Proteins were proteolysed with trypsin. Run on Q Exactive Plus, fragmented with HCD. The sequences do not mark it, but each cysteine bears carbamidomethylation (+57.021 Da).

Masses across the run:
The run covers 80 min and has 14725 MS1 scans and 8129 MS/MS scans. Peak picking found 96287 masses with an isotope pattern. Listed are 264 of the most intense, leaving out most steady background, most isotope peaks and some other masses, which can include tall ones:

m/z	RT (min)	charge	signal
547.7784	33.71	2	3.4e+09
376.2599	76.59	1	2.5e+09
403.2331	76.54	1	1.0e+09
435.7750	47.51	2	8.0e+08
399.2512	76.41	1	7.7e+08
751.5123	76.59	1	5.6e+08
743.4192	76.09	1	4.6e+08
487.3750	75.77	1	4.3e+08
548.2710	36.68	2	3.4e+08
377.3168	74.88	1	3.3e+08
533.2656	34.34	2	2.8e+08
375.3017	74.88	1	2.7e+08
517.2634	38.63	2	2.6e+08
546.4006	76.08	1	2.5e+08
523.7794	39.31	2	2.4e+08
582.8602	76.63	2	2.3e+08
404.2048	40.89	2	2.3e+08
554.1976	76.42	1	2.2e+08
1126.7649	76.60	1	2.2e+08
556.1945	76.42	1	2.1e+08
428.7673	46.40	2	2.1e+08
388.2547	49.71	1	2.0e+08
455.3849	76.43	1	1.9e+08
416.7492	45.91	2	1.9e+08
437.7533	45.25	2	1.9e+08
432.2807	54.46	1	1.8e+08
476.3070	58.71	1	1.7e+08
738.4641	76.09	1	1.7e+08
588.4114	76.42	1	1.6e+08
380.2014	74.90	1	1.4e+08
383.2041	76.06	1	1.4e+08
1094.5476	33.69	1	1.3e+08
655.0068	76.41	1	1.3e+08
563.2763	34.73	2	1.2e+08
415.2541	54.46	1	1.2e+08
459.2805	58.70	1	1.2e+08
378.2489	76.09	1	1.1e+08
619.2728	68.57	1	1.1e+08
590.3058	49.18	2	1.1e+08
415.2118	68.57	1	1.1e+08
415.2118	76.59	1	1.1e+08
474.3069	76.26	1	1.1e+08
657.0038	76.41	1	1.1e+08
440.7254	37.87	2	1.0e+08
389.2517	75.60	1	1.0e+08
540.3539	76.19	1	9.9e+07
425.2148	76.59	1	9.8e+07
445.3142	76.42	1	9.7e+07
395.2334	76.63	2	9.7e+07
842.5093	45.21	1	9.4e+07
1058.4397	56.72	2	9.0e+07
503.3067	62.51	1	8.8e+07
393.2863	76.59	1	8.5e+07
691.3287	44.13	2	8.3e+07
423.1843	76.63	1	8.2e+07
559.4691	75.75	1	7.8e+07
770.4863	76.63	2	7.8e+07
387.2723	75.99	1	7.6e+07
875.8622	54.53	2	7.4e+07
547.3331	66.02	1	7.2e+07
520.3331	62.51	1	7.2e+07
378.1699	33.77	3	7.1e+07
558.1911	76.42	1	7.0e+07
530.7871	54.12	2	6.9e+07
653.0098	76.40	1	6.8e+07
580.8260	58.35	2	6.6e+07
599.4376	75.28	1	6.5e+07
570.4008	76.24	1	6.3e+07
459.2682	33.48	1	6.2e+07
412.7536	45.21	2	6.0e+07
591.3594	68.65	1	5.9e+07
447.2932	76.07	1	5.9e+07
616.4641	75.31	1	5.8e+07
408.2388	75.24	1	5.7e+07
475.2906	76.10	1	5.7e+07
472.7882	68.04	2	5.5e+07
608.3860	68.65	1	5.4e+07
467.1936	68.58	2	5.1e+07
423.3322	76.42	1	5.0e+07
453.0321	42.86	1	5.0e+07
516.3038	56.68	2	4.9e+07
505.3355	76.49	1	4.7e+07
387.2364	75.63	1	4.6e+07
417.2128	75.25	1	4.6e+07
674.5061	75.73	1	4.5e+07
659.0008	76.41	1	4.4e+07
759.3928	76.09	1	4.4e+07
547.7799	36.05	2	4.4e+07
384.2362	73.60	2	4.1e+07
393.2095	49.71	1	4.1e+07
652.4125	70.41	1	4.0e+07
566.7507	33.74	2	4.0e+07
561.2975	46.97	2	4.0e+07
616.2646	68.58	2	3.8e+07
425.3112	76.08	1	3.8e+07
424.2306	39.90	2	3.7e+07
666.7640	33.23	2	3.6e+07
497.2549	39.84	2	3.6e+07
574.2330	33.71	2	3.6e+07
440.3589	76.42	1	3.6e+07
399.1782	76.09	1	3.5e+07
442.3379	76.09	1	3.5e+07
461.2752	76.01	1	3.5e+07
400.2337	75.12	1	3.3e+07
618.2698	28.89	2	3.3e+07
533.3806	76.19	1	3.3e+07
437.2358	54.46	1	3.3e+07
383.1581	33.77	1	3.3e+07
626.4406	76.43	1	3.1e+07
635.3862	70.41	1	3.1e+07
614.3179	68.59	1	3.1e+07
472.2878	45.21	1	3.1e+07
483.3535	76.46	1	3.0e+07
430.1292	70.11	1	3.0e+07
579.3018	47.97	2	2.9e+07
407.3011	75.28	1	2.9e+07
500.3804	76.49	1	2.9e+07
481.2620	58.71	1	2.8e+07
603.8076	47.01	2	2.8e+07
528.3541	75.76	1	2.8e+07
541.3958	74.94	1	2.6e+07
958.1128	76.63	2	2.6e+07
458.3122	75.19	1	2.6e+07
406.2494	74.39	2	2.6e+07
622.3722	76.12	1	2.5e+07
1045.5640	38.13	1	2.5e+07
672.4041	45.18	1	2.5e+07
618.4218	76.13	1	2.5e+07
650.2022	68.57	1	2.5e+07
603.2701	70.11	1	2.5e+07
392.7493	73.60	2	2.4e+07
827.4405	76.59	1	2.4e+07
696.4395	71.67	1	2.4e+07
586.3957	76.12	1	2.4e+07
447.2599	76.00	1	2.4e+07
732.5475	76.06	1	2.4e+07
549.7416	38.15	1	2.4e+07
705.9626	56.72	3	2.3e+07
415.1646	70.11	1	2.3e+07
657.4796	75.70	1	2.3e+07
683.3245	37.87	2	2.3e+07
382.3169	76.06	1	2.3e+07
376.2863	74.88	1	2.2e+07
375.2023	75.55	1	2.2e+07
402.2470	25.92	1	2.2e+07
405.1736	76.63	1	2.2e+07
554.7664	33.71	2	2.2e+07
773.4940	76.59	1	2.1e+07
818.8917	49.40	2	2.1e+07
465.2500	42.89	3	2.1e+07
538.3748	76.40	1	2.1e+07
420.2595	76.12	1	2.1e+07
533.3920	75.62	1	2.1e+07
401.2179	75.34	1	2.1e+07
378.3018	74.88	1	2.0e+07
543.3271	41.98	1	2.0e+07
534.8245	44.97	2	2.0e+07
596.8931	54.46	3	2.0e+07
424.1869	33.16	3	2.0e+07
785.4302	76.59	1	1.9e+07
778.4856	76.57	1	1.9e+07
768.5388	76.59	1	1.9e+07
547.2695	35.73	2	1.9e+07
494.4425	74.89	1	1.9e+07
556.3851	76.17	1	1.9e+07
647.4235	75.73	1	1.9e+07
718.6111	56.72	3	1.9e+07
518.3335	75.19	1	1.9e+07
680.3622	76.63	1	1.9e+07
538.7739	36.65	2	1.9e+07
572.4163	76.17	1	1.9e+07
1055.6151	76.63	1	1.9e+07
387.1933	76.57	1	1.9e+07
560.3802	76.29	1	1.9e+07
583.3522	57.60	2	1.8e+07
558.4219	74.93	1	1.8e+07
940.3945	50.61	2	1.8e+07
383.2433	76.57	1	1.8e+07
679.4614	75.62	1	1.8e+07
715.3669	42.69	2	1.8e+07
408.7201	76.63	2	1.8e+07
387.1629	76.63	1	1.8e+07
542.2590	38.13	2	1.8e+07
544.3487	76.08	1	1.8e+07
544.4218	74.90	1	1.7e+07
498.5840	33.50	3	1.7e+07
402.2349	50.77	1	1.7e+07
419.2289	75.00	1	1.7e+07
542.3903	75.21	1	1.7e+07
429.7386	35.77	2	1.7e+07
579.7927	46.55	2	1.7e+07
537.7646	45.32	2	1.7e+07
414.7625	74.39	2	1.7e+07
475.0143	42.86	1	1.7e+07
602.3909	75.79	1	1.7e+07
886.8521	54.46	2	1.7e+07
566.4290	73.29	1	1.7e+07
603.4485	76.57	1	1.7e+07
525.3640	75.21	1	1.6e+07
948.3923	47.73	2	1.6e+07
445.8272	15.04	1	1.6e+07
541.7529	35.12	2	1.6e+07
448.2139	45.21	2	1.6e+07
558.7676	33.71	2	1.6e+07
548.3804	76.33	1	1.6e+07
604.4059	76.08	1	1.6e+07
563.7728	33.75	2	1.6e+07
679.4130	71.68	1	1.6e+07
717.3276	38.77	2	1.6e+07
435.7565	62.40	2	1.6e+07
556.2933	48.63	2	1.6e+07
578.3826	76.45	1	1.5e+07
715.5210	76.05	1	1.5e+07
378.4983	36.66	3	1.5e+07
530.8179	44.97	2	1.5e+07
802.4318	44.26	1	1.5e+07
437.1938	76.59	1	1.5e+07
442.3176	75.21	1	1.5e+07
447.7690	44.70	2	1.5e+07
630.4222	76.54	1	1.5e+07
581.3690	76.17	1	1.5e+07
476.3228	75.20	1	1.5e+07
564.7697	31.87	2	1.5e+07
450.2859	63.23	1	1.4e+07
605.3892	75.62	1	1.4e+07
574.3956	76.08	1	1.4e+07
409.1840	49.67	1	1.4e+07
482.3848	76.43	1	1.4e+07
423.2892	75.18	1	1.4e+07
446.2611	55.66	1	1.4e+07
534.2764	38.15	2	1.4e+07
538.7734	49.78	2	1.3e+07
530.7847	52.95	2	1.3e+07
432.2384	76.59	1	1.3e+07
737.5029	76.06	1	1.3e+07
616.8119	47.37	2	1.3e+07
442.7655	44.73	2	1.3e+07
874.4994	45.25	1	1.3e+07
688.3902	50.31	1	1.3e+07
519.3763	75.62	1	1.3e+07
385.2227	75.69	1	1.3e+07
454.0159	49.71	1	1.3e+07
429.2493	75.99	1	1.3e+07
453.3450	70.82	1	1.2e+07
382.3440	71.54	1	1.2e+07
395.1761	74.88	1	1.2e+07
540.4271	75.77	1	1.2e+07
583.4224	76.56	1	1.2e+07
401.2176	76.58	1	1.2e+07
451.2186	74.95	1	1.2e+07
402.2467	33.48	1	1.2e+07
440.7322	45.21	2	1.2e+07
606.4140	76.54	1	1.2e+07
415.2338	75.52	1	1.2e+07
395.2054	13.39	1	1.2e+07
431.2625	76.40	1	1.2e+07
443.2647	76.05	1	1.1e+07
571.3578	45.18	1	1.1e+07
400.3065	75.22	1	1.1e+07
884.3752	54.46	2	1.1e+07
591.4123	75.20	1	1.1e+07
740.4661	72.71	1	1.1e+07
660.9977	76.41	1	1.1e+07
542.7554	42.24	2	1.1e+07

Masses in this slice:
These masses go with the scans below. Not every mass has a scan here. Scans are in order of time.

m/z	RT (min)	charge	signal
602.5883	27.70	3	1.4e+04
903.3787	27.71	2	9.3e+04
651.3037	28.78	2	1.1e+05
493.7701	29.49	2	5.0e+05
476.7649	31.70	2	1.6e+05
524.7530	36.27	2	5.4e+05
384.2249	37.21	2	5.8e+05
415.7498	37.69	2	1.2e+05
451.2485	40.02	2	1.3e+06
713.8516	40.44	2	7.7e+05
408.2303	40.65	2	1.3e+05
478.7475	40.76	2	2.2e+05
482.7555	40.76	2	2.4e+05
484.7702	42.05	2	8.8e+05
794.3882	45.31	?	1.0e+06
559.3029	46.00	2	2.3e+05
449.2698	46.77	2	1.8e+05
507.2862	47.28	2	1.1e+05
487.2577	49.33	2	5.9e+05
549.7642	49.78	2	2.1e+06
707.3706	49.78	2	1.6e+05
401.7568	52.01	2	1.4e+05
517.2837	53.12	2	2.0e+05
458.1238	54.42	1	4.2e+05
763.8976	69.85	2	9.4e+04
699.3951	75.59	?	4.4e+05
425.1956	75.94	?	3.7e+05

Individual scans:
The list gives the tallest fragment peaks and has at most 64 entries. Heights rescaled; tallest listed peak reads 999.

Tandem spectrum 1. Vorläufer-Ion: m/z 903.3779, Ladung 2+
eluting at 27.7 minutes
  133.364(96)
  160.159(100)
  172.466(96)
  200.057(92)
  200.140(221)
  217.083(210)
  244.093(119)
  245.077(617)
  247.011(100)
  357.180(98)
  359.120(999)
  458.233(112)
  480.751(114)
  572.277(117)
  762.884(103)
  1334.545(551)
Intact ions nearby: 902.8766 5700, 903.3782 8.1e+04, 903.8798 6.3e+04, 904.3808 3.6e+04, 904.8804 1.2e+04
Peptide: DENISSENSEENTSDK[+8.0142]
Reliability: 0.90
Explained peaks: 217.083 a(2), 244.093 int. EN, 245.077 b(2), 357.180 int. ENI, 359.120 b(3), 458.233 y(4), 572.277 y(5), 1334.545 y(12)

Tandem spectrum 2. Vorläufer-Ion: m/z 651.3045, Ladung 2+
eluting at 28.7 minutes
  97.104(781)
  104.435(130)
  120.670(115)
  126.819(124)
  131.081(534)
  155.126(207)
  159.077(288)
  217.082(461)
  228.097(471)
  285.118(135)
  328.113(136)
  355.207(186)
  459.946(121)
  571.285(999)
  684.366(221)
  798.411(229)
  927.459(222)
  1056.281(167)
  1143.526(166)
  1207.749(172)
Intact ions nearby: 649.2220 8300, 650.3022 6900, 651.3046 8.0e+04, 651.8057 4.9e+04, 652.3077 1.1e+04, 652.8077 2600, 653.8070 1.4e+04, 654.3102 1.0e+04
Peptide: ASSEENISEAEK[+8.0142]
Reliability: 0.99
Explained peaks: 131.081 a(2), 155.126 y(1), 159.077 b(2), 217.082 int. SE, 228.097 b(3)-H2O, 355.207 y(3), 571.285 y(5), 684.366 y(6), 798.411 y(7), 927.459 y(8), 1143.526 y(10)

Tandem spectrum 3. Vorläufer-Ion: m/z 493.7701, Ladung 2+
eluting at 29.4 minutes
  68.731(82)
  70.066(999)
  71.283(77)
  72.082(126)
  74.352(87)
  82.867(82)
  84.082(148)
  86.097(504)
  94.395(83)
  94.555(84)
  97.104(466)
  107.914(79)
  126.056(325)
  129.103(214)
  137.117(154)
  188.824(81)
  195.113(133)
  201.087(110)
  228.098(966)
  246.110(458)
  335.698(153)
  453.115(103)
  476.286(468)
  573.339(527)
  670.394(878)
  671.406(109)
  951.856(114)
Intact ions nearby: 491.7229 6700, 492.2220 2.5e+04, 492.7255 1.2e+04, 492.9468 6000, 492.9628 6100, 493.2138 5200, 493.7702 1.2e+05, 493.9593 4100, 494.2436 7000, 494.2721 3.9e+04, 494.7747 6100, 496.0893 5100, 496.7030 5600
Peptide: SSAAPPPPPR[+10.0083]
Reliability: 0.85
Explained peaks: 70.066 imm. P, 195.113 int. PP, 228.098 b(3)-H2O, 246.110 b(3), 335.698 y(6)++, 476.286 y(4), 573.339 y(5), 670.394 y(6)

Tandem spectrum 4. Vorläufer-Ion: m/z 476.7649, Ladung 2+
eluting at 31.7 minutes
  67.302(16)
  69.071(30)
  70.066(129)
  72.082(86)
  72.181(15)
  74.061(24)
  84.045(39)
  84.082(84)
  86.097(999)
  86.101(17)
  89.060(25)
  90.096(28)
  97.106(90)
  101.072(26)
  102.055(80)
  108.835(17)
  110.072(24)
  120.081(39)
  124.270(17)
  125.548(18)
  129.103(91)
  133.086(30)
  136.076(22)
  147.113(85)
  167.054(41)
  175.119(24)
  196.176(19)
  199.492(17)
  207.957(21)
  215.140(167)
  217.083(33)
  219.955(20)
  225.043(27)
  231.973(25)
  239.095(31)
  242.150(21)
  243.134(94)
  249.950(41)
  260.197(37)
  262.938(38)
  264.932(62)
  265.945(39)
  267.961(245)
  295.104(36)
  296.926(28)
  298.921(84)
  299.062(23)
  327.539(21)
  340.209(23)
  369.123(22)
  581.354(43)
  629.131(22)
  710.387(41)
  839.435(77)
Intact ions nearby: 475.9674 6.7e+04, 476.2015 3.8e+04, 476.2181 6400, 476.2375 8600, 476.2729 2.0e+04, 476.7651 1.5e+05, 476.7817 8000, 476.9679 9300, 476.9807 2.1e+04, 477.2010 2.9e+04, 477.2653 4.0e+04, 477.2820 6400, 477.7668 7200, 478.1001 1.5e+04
Peptide: IEELQNAK[+8.0142]
Reliability: 0.40
Explained peaks: 84.045 imm. E-H2O, 86.097 imm. L/I, 101.072 imm. Q, 102.055 imm. E, 215.140 a(2), 242.150 int. LQ, 243.134 b(2), 340.209 y(3), 581.354 y(5), 710.387 y(6), 839.435 y(7)

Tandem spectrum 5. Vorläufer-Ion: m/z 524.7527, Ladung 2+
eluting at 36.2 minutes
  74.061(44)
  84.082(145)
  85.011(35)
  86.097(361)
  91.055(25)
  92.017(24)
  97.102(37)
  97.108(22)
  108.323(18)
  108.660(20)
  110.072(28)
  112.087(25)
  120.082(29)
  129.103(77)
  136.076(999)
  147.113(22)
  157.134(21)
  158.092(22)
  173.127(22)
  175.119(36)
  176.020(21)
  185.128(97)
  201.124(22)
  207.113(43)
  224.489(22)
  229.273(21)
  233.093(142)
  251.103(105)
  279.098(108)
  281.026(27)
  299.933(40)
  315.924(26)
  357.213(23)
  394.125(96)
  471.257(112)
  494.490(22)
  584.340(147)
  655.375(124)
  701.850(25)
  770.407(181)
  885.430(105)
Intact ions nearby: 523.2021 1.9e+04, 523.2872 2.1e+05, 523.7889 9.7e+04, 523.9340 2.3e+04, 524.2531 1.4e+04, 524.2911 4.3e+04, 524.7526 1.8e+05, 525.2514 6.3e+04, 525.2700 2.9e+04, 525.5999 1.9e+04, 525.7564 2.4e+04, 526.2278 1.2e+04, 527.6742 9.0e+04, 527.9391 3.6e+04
Peptide: YDDALNATR[+10.0083]
Reliability: 0.99
Explained peaks: 74.061 imm. T, 86.097 imm. L/I, 136.076 imm. Y, 185.128 y(1), 251.103 a(2), 279.098 b(2), 357.213 y(3), 394.125 b(3), 471.257 y(4), 584.340 y(5), 655.375 y(6), 770.407 y(7), 885.430 y(8)

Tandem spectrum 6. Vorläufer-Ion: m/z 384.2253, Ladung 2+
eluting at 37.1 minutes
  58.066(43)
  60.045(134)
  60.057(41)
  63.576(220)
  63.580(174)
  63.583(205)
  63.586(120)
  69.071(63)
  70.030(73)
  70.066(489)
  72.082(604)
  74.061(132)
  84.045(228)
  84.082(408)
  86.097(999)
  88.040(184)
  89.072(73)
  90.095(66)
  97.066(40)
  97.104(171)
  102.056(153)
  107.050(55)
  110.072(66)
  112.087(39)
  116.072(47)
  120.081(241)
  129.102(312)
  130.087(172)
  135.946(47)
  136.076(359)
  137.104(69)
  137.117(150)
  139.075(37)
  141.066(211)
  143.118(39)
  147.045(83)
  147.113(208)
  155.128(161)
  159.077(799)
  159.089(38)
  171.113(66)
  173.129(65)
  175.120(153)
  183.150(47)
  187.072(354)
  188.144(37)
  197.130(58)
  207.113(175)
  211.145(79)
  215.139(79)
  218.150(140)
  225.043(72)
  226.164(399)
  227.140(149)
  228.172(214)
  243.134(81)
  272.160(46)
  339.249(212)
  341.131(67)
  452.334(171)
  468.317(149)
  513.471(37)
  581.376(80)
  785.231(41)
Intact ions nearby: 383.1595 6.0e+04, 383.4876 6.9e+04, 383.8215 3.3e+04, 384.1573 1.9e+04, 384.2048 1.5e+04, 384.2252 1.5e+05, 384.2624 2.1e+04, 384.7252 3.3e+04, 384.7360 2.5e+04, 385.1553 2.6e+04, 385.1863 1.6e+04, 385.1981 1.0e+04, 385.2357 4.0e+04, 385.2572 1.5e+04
Peptide: DAEILAK[+8.0142]
Reliability: 0.99
Explained peaks: 84.045 imm. E-H2O, 86.097 imm. L/I, 88.040 a(1), 102.056 imm. E, 137.117 y(1)-H2O, 155.128 y(1), 159.077 a(2), 187.072 b(2), 226.164 y(2), 339.249 y(3), 452.334 y(4), 581.376 y(5)

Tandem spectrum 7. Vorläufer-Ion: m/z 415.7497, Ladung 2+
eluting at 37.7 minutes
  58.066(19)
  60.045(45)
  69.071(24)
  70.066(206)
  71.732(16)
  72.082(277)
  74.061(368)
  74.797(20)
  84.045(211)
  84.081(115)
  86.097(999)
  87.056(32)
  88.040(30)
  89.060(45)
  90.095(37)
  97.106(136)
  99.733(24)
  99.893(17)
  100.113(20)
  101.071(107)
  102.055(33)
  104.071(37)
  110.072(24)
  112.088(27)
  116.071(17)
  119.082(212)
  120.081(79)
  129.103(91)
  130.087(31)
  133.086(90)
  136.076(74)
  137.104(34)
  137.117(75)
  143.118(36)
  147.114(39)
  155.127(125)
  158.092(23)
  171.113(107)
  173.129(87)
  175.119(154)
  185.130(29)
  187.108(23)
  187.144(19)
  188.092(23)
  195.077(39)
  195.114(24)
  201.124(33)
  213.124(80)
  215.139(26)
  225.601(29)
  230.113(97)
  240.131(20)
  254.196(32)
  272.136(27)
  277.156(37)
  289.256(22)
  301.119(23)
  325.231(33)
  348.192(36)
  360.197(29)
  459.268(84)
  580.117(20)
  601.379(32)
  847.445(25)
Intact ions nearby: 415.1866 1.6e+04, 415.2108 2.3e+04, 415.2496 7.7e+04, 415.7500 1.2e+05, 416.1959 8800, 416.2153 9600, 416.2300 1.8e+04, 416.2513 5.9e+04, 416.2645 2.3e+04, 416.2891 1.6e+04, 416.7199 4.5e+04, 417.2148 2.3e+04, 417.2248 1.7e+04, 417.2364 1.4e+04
Peptide: unknown

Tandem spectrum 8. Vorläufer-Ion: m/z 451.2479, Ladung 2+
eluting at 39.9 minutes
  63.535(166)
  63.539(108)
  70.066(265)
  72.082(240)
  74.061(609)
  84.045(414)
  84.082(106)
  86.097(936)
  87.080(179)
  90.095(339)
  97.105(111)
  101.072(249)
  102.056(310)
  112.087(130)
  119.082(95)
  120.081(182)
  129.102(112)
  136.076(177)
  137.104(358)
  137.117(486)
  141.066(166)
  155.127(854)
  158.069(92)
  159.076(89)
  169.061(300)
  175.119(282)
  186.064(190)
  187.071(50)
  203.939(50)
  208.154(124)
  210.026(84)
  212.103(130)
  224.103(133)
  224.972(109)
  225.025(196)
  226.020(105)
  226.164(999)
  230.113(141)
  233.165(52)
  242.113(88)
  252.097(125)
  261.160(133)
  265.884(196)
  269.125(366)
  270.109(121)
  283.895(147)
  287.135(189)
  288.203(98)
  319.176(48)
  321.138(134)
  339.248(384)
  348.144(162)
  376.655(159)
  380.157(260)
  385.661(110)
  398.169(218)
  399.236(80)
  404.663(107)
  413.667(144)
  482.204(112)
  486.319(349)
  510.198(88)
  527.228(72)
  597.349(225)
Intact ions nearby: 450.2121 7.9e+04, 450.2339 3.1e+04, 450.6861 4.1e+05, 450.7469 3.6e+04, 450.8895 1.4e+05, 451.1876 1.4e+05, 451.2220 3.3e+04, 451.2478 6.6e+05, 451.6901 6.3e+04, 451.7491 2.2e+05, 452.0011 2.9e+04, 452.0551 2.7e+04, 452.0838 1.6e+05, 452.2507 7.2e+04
Peptide: EGTQFLAK[+8.0142]
Reliability: 0.99
Explained peaks: 74.061 imm. T, 84.045 imm. E-H2O, 86.097 imm. L/I, 101.072 imm. Q, 102.056 a(1), 120.081 imm. F, 137.117 y(1)-H2O, 155.127 y(1), 159.076 a(2), 169.061 b(2)-H2O, 187.071 b(2), 208.154 y(2)-H2O, 226.164 y(2), 269.125 int. GTQ-H2O, 270.109 b(3)-H2O, 287.135 int. GTQ, 339.248 y(3), 398.169 b(4)-H2O, 486.319 y(4), 597.349 y(5)-NH3

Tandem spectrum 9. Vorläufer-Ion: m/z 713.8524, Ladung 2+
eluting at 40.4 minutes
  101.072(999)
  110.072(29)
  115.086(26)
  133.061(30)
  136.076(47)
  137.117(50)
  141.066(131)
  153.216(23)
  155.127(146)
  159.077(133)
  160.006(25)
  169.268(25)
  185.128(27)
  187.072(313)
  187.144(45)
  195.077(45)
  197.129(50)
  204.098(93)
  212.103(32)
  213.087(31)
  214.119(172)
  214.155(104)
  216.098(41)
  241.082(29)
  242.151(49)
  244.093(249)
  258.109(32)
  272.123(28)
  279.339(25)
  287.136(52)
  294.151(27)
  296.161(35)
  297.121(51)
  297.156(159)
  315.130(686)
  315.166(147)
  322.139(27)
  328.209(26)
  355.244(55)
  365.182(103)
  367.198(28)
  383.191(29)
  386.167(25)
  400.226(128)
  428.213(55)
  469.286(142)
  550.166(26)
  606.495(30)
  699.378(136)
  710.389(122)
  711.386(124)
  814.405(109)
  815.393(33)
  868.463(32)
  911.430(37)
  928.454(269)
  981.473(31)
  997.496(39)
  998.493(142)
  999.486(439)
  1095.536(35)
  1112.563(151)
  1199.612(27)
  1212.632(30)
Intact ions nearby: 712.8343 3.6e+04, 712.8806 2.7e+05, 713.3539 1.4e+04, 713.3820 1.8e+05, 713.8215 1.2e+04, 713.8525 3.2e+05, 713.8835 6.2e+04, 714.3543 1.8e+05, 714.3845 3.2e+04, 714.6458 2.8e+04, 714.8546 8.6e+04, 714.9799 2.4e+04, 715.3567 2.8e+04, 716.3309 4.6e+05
Peptide: ADQLANDTENSLK[+8.0142]
Reliability: 0.75
Runners-up: ADQLANDTENSIK[+8.0142] (confidence 0.20)
Leucine and isoleucine cannot be told apart here.
Explained peaks (first sequence): 101.072 imm. Q, 137.117 y(1)-H2O, 155.127 y(1), 159.077 a(2), 185.128 int. LA, 187.072 b(2), 214.155 int. QL-CO, 216.098 int. DQ-CO, 242.151 int. QL, 244.093 int. DQ, 287.136 a(3), 297.121 b(3)-H2O, 297.156 int. NSL-H2O, 315.130 b(3), 315.166 int. NSL, 355.244 y(3), 428.213 b(4), 469.286 y(4), 699.378 y(6), 814.405 y(7), 911.430 y(8)-NH3, 928.454 y(8), 981.473 y(9)-H2O, 999.486 y(9), 1095.536 y(10)-NH3, 1112.563 y(10)

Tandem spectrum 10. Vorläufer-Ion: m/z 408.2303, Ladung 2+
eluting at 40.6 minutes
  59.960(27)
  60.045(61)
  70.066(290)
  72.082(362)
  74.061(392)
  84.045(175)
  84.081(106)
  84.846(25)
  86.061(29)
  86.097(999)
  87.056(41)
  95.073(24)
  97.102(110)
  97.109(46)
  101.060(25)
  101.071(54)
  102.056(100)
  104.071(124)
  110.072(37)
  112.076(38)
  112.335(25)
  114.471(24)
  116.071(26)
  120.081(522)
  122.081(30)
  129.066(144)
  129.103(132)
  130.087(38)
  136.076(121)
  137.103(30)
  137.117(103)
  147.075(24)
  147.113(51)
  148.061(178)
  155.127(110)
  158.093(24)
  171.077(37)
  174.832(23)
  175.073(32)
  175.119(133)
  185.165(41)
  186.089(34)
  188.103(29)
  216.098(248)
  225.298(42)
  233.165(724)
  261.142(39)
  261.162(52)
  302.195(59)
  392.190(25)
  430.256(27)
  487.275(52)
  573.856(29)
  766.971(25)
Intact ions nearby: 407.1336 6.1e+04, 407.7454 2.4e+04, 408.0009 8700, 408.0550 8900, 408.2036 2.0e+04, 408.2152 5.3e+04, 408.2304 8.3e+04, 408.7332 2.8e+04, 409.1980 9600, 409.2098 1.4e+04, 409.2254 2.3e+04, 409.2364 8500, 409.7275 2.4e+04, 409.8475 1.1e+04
Peptide: TNLGGAFK[+8.0142]
Reliability: 0.65
Explained peaks: 74.061 a(1), 86.097 imm. L/I, 87.056 imm. N, 120.081 imm. F, 137.117 y(1)-H2O, 155.127 y(1), 186.089 int. GGA, 188.103 a(2), 216.098 b(2), 302.195 y(2), 430.256 y(4), 487.275 y(5)

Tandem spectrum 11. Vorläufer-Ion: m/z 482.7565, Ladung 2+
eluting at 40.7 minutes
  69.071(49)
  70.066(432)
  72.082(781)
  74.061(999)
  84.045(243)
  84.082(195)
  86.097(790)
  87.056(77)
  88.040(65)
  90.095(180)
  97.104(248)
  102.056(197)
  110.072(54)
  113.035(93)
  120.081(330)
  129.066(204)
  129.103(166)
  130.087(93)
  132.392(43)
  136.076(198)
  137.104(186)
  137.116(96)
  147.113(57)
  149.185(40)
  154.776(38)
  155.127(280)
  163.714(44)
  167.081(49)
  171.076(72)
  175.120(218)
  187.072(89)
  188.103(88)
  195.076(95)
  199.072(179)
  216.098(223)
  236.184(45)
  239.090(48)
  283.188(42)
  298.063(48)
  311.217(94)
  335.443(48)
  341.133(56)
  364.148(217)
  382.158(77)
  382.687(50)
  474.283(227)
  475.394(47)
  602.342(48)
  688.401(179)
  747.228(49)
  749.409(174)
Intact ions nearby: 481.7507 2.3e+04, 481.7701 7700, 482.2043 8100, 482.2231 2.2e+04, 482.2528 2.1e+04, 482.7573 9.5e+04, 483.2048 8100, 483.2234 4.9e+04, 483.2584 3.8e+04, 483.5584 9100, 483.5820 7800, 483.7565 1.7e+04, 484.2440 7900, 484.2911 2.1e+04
Peptide: TNFQYGVK[+8.0142]
Reliability: 0.99
Explained peaks: 72.082 imm. V, 74.061 a(1), 84.045 imm. Q-NH3, 87.056 imm. N, 120.081 imm. F, 136.076 imm. Y, 137.116 y(1)-H2O, 155.127 y(1), 188.103 a(2), 199.072 b(2)-NH3, 216.098 b(2), 236.184 y(2)-H2O, 311.217 y(3), 474.283 y(4), 602.342 y(5), 749.409 y(6)

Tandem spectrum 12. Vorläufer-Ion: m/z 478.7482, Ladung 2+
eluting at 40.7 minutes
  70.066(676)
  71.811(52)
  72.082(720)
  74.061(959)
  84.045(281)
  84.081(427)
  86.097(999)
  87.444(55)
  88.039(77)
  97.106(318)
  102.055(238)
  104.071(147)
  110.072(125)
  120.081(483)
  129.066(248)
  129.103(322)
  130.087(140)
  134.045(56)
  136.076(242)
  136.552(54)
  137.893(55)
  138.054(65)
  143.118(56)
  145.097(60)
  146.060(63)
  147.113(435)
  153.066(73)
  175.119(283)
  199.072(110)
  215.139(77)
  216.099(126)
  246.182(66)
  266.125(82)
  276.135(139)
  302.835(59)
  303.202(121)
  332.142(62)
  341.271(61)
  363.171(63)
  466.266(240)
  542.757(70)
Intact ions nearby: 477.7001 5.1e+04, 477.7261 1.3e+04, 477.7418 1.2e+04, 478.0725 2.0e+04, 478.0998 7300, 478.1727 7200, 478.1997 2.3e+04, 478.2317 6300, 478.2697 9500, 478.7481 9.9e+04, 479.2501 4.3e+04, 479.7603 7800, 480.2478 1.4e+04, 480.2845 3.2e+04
Compared with scan 11, the neutral mass is about 8.02 Da lighter. Recurring here: scan 11's b(2). Shifted by that mass: that scan's y(1) to 147.113, y(3) to 303.202, y(4) to 466.266.
Peptide: TNFQYGVK
Reliability: 0.99
Explained peaks: 72.082 imm. V, 74.061 a(1), 84.045 imm. Q-NH3, 84.081 imm. K-NH3, 120.081 imm. F, 129.103 y(1)-H2O, 130.087 y(1)-NH3, 136.076 imm. Y, 147.113 y(1), 199.072 b(2)-NH3, 216.099 b(2), 246.182 y(2), 276.135 int. FQ, 303.202 y(3), 363.171 b(3), 466.266 y(4)

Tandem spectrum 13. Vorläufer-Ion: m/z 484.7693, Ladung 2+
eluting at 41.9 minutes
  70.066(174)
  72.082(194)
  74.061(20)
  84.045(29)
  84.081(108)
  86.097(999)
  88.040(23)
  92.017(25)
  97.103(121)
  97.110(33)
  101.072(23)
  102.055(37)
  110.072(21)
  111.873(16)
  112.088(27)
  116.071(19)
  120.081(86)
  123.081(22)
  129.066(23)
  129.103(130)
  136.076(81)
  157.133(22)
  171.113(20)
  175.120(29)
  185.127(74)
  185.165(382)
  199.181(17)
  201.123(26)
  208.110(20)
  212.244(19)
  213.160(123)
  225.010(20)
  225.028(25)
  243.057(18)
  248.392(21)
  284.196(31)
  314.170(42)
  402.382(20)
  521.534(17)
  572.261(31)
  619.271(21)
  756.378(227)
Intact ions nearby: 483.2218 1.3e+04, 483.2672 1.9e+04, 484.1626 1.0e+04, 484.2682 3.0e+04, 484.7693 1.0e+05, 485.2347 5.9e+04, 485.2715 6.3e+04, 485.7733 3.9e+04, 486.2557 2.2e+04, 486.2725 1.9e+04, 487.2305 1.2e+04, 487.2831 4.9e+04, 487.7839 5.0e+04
Peptide: IVALEEER[+10.0083]
Reliability: 0.95
Explained peaks: 72.082 imm. V, 84.045 imm. E-H2O, 86.097 imm. L/I, 102.055 imm. E, 171.113 int. VA, 185.127 y(1), 185.165 a(2), 213.160 b(2), 284.196 b(3), 314.170 y(2), 572.261 y(4), 756.378 y(6)

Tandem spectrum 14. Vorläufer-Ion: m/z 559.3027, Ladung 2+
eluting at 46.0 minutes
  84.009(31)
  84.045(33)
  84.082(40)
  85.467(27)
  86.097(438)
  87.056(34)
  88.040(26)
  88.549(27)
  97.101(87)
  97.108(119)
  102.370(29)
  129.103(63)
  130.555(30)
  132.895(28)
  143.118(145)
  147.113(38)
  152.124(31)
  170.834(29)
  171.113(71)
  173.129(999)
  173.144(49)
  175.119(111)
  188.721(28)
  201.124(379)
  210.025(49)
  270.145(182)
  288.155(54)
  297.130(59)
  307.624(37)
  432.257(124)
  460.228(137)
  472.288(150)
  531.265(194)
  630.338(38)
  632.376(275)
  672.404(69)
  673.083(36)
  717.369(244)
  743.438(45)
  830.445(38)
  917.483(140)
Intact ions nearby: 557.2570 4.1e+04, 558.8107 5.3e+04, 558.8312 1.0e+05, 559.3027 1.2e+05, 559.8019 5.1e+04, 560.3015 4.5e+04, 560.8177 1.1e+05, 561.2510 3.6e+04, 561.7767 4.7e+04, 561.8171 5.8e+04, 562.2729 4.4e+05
Peptide: none found

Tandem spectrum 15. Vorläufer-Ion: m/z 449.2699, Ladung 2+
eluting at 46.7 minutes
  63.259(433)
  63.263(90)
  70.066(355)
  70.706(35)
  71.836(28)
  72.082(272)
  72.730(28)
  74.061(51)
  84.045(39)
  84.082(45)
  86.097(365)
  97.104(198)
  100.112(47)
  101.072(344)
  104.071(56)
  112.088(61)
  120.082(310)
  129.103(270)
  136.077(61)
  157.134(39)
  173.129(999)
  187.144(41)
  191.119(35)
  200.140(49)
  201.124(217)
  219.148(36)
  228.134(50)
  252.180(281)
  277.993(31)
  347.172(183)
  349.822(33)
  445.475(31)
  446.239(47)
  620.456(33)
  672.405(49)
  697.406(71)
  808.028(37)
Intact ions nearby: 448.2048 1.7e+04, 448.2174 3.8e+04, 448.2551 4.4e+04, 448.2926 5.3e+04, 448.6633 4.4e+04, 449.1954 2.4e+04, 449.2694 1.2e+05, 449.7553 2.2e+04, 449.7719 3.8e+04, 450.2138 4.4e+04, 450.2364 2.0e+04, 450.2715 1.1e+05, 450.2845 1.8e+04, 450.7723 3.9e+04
Peptide: no reliable match

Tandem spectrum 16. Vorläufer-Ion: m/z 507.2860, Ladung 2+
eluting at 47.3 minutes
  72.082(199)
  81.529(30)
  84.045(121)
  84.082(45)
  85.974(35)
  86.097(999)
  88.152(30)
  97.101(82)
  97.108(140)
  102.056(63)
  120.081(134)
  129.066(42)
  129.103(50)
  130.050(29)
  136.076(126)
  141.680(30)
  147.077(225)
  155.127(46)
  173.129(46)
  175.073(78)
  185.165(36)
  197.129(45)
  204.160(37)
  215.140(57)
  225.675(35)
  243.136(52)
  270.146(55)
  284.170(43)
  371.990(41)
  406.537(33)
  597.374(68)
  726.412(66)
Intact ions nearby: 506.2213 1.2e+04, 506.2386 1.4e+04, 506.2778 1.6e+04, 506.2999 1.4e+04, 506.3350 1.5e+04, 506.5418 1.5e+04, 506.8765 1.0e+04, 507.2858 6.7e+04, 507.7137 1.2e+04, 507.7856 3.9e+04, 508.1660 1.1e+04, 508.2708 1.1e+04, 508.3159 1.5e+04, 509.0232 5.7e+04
Peptide: SSLETIVEK[+8.0142]
Reliability: 0.75
Explained peaks: 72.082 imm. V, 84.045 imm. E-H2O, 86.097 imm. L/I, 102.056 imm. E, 147.077 a(2), 155.127 y(1), 175.073 b(2), 197.129 int. TI-H2O, 215.140 int. TI, 243.136 int. LE, 270.146 b(3)-H2O, 284.170 y(2), 597.374 y(5), 726.412 y(6)

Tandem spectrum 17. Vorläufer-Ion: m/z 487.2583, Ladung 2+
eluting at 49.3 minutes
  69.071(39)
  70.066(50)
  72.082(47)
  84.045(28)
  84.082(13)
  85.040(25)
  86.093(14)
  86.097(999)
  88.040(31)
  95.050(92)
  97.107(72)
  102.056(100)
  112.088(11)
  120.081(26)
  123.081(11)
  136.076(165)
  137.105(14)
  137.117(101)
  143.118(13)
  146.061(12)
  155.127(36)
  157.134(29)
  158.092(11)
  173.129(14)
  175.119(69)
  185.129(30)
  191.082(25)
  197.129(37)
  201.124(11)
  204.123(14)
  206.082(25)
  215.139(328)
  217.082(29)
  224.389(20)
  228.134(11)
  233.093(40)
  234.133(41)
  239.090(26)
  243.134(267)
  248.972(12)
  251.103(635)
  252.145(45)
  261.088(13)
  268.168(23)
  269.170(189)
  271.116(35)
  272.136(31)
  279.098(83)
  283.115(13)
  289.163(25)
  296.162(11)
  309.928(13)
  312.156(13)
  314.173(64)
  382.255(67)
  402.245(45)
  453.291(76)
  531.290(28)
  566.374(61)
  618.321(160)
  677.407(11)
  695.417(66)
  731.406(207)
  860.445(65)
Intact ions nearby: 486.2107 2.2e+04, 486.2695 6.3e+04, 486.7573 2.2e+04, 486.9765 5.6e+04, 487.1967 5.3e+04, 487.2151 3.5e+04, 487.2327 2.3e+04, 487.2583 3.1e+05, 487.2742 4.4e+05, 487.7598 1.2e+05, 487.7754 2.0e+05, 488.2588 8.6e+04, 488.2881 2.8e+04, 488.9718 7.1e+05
Peptide: DYELAINK[+8.0142]
Reliability: 0.99
Explained peaks: 84.045 imm. E-H2O, 86.097 imm. L/I, 88.040 a(1), 102.056 imm. E, 136.076 imm. Y, 137.117 y(1)-H2O, 155.127 y(1), 157.134 int. LA-CO, 185.129 int. LA, 215.139 int. EL-CO, 228.134 int. IN, 243.134 int. EL, 251.103 a(2), 252.145 y(2)-NH3, 261.088 b(2)-H2O, 269.170 y(2), 279.098 b(2), 296.162 int. ELA-H2O, 314.173 int. ELA, 382.255 y(3), 453.291 y(4), 566.374 y(5), 677.407 y(6)-H2O, 695.417 y(6)

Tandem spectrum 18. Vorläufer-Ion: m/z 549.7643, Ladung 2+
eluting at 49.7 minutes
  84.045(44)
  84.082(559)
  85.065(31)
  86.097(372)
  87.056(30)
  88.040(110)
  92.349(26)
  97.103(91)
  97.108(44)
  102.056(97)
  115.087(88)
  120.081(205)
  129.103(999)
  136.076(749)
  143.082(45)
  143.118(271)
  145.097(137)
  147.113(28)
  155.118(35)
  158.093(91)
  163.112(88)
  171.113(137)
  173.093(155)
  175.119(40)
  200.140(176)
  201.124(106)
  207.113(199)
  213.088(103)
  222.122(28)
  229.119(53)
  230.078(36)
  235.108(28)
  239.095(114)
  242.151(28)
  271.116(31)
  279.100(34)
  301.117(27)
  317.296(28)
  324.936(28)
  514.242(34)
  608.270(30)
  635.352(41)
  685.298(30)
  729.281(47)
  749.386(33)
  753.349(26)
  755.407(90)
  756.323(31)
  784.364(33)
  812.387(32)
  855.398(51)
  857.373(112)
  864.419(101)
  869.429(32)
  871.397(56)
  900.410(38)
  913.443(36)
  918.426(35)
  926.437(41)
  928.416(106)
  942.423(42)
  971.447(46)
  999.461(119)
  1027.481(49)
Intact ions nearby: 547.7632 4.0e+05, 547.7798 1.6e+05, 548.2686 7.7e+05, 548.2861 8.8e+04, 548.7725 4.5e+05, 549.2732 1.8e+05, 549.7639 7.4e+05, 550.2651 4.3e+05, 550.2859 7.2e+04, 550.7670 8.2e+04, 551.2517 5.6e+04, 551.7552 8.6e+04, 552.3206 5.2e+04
Peptide: no confident match

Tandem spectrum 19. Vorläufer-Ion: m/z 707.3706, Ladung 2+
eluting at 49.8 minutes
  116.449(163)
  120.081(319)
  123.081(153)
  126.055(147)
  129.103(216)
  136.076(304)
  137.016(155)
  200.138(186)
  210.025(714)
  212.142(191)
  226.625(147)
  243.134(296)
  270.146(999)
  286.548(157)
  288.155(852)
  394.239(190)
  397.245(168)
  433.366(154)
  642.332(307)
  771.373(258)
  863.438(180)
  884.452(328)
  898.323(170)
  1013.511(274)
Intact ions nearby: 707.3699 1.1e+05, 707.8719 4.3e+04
Peptide: SSIIEIEGSANSAK[+8.0142]
Reliability: 0.90
Explained peaks: 243.134 int. IE, 270.146 b(3)-H2O, 288.155 b(3), 642.332 y(7), 771.373 y(8), 884.452 y(9), 1013.511 y(10)

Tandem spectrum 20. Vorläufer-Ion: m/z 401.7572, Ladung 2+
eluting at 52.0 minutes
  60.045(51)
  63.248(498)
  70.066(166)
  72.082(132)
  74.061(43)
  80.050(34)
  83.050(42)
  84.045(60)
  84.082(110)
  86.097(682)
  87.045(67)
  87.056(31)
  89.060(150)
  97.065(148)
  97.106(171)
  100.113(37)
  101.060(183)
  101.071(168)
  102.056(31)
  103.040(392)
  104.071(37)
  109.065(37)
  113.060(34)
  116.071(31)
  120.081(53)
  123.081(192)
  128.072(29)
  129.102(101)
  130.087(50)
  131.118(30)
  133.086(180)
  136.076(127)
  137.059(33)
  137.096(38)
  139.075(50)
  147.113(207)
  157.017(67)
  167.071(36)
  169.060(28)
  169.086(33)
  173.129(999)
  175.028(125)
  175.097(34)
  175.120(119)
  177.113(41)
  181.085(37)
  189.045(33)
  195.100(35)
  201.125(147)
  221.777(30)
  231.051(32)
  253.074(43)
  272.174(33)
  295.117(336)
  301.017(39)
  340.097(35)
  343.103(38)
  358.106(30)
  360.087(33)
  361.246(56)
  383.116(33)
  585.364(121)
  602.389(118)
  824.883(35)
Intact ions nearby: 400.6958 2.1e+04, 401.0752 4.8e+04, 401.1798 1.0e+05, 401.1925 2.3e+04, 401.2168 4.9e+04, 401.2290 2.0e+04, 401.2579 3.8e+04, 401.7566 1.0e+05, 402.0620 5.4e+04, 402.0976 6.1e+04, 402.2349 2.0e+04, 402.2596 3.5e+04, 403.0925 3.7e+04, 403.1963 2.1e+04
Peptide: not identified

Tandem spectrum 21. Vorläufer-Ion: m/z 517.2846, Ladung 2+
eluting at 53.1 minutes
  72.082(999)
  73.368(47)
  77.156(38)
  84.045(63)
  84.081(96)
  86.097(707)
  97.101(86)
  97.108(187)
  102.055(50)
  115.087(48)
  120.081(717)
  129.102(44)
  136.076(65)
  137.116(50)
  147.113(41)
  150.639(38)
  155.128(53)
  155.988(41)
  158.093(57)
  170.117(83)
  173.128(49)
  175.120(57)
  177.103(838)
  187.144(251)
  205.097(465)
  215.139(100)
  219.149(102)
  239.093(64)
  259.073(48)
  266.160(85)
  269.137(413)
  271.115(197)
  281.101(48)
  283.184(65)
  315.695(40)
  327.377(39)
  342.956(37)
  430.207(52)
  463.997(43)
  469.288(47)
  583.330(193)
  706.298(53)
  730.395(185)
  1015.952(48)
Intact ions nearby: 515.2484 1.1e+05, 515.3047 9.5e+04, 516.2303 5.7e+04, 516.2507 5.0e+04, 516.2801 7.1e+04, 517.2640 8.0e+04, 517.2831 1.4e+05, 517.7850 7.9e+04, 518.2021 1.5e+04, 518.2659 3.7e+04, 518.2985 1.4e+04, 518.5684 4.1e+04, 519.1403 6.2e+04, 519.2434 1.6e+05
Peptide: GFVFNSVQK[+8.0142]
Reliability: 0.99
Explained peaks: 72.082 imm. V, 84.045 imm. Q-NH3, 120.081 imm. F, 137.116 y(1)-H2O, 155.128 y(1), 177.103 a(2), 205.097 b(2), 266.160 y(2)-NH3, 283.184 y(2), 469.288 y(4), 583.330 y(5), 730.395 y(6)

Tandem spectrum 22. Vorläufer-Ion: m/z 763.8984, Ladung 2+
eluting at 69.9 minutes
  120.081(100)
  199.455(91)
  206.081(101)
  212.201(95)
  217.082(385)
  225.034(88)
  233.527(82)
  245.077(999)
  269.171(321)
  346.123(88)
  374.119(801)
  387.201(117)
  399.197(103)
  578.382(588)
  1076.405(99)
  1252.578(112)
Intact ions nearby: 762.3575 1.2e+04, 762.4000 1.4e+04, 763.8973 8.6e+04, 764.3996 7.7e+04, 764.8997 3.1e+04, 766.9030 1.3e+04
Peptide: DEEVFTLDPIVNK[+8.0142]
Reliability: 0.75
Explained peaks: 120.081 imm. F, 217.082 a(2), 245.077 b(2), 269.171 y(2), 346.123 a(3), 374.119 b(3), 578.382 y(5)

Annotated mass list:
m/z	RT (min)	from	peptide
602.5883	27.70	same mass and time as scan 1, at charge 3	DENISSENSEENTSDK[+8.0142]
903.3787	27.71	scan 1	DENISSENSEENTSDK[+8.0142]
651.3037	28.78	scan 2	ASSEENISEAEK[+8.0142]
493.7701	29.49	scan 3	SSAAPPPPPR[+10.0083]
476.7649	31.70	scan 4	IEELQNAK[+8.0142] (only a guess)
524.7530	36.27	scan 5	YDDALNATR[+10.0083]
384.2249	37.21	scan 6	DAEILAK[+8.0142]
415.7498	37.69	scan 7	unassigned
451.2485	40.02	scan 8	EGTQFLAK[+8.0142]
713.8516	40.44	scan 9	ADQLANDTENSLK[+8.0142] (I or L uncertain)
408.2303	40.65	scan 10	TNLGGAFK[+8.0142] (uncertain)
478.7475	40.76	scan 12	TNFQYGVK
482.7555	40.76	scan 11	TNFQYGVK[+8.0142]
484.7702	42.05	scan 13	IVALEEER[+10.0083]
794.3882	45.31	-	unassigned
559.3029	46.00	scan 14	unassigned
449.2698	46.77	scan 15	unassigned
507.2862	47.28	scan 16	SSLETIVEK[+8.0142] (uncertain)
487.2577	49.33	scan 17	DYELAINK[+8.0142]
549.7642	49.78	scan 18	unassigned
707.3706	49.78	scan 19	SSIIEIEGSANSAK[+8.0142]
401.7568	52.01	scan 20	unassigned
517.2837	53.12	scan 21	GFVFNSVQK[+8.0142]
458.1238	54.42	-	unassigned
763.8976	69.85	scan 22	DEEVFTLDPIVNK[+8.0142] (uncertain)
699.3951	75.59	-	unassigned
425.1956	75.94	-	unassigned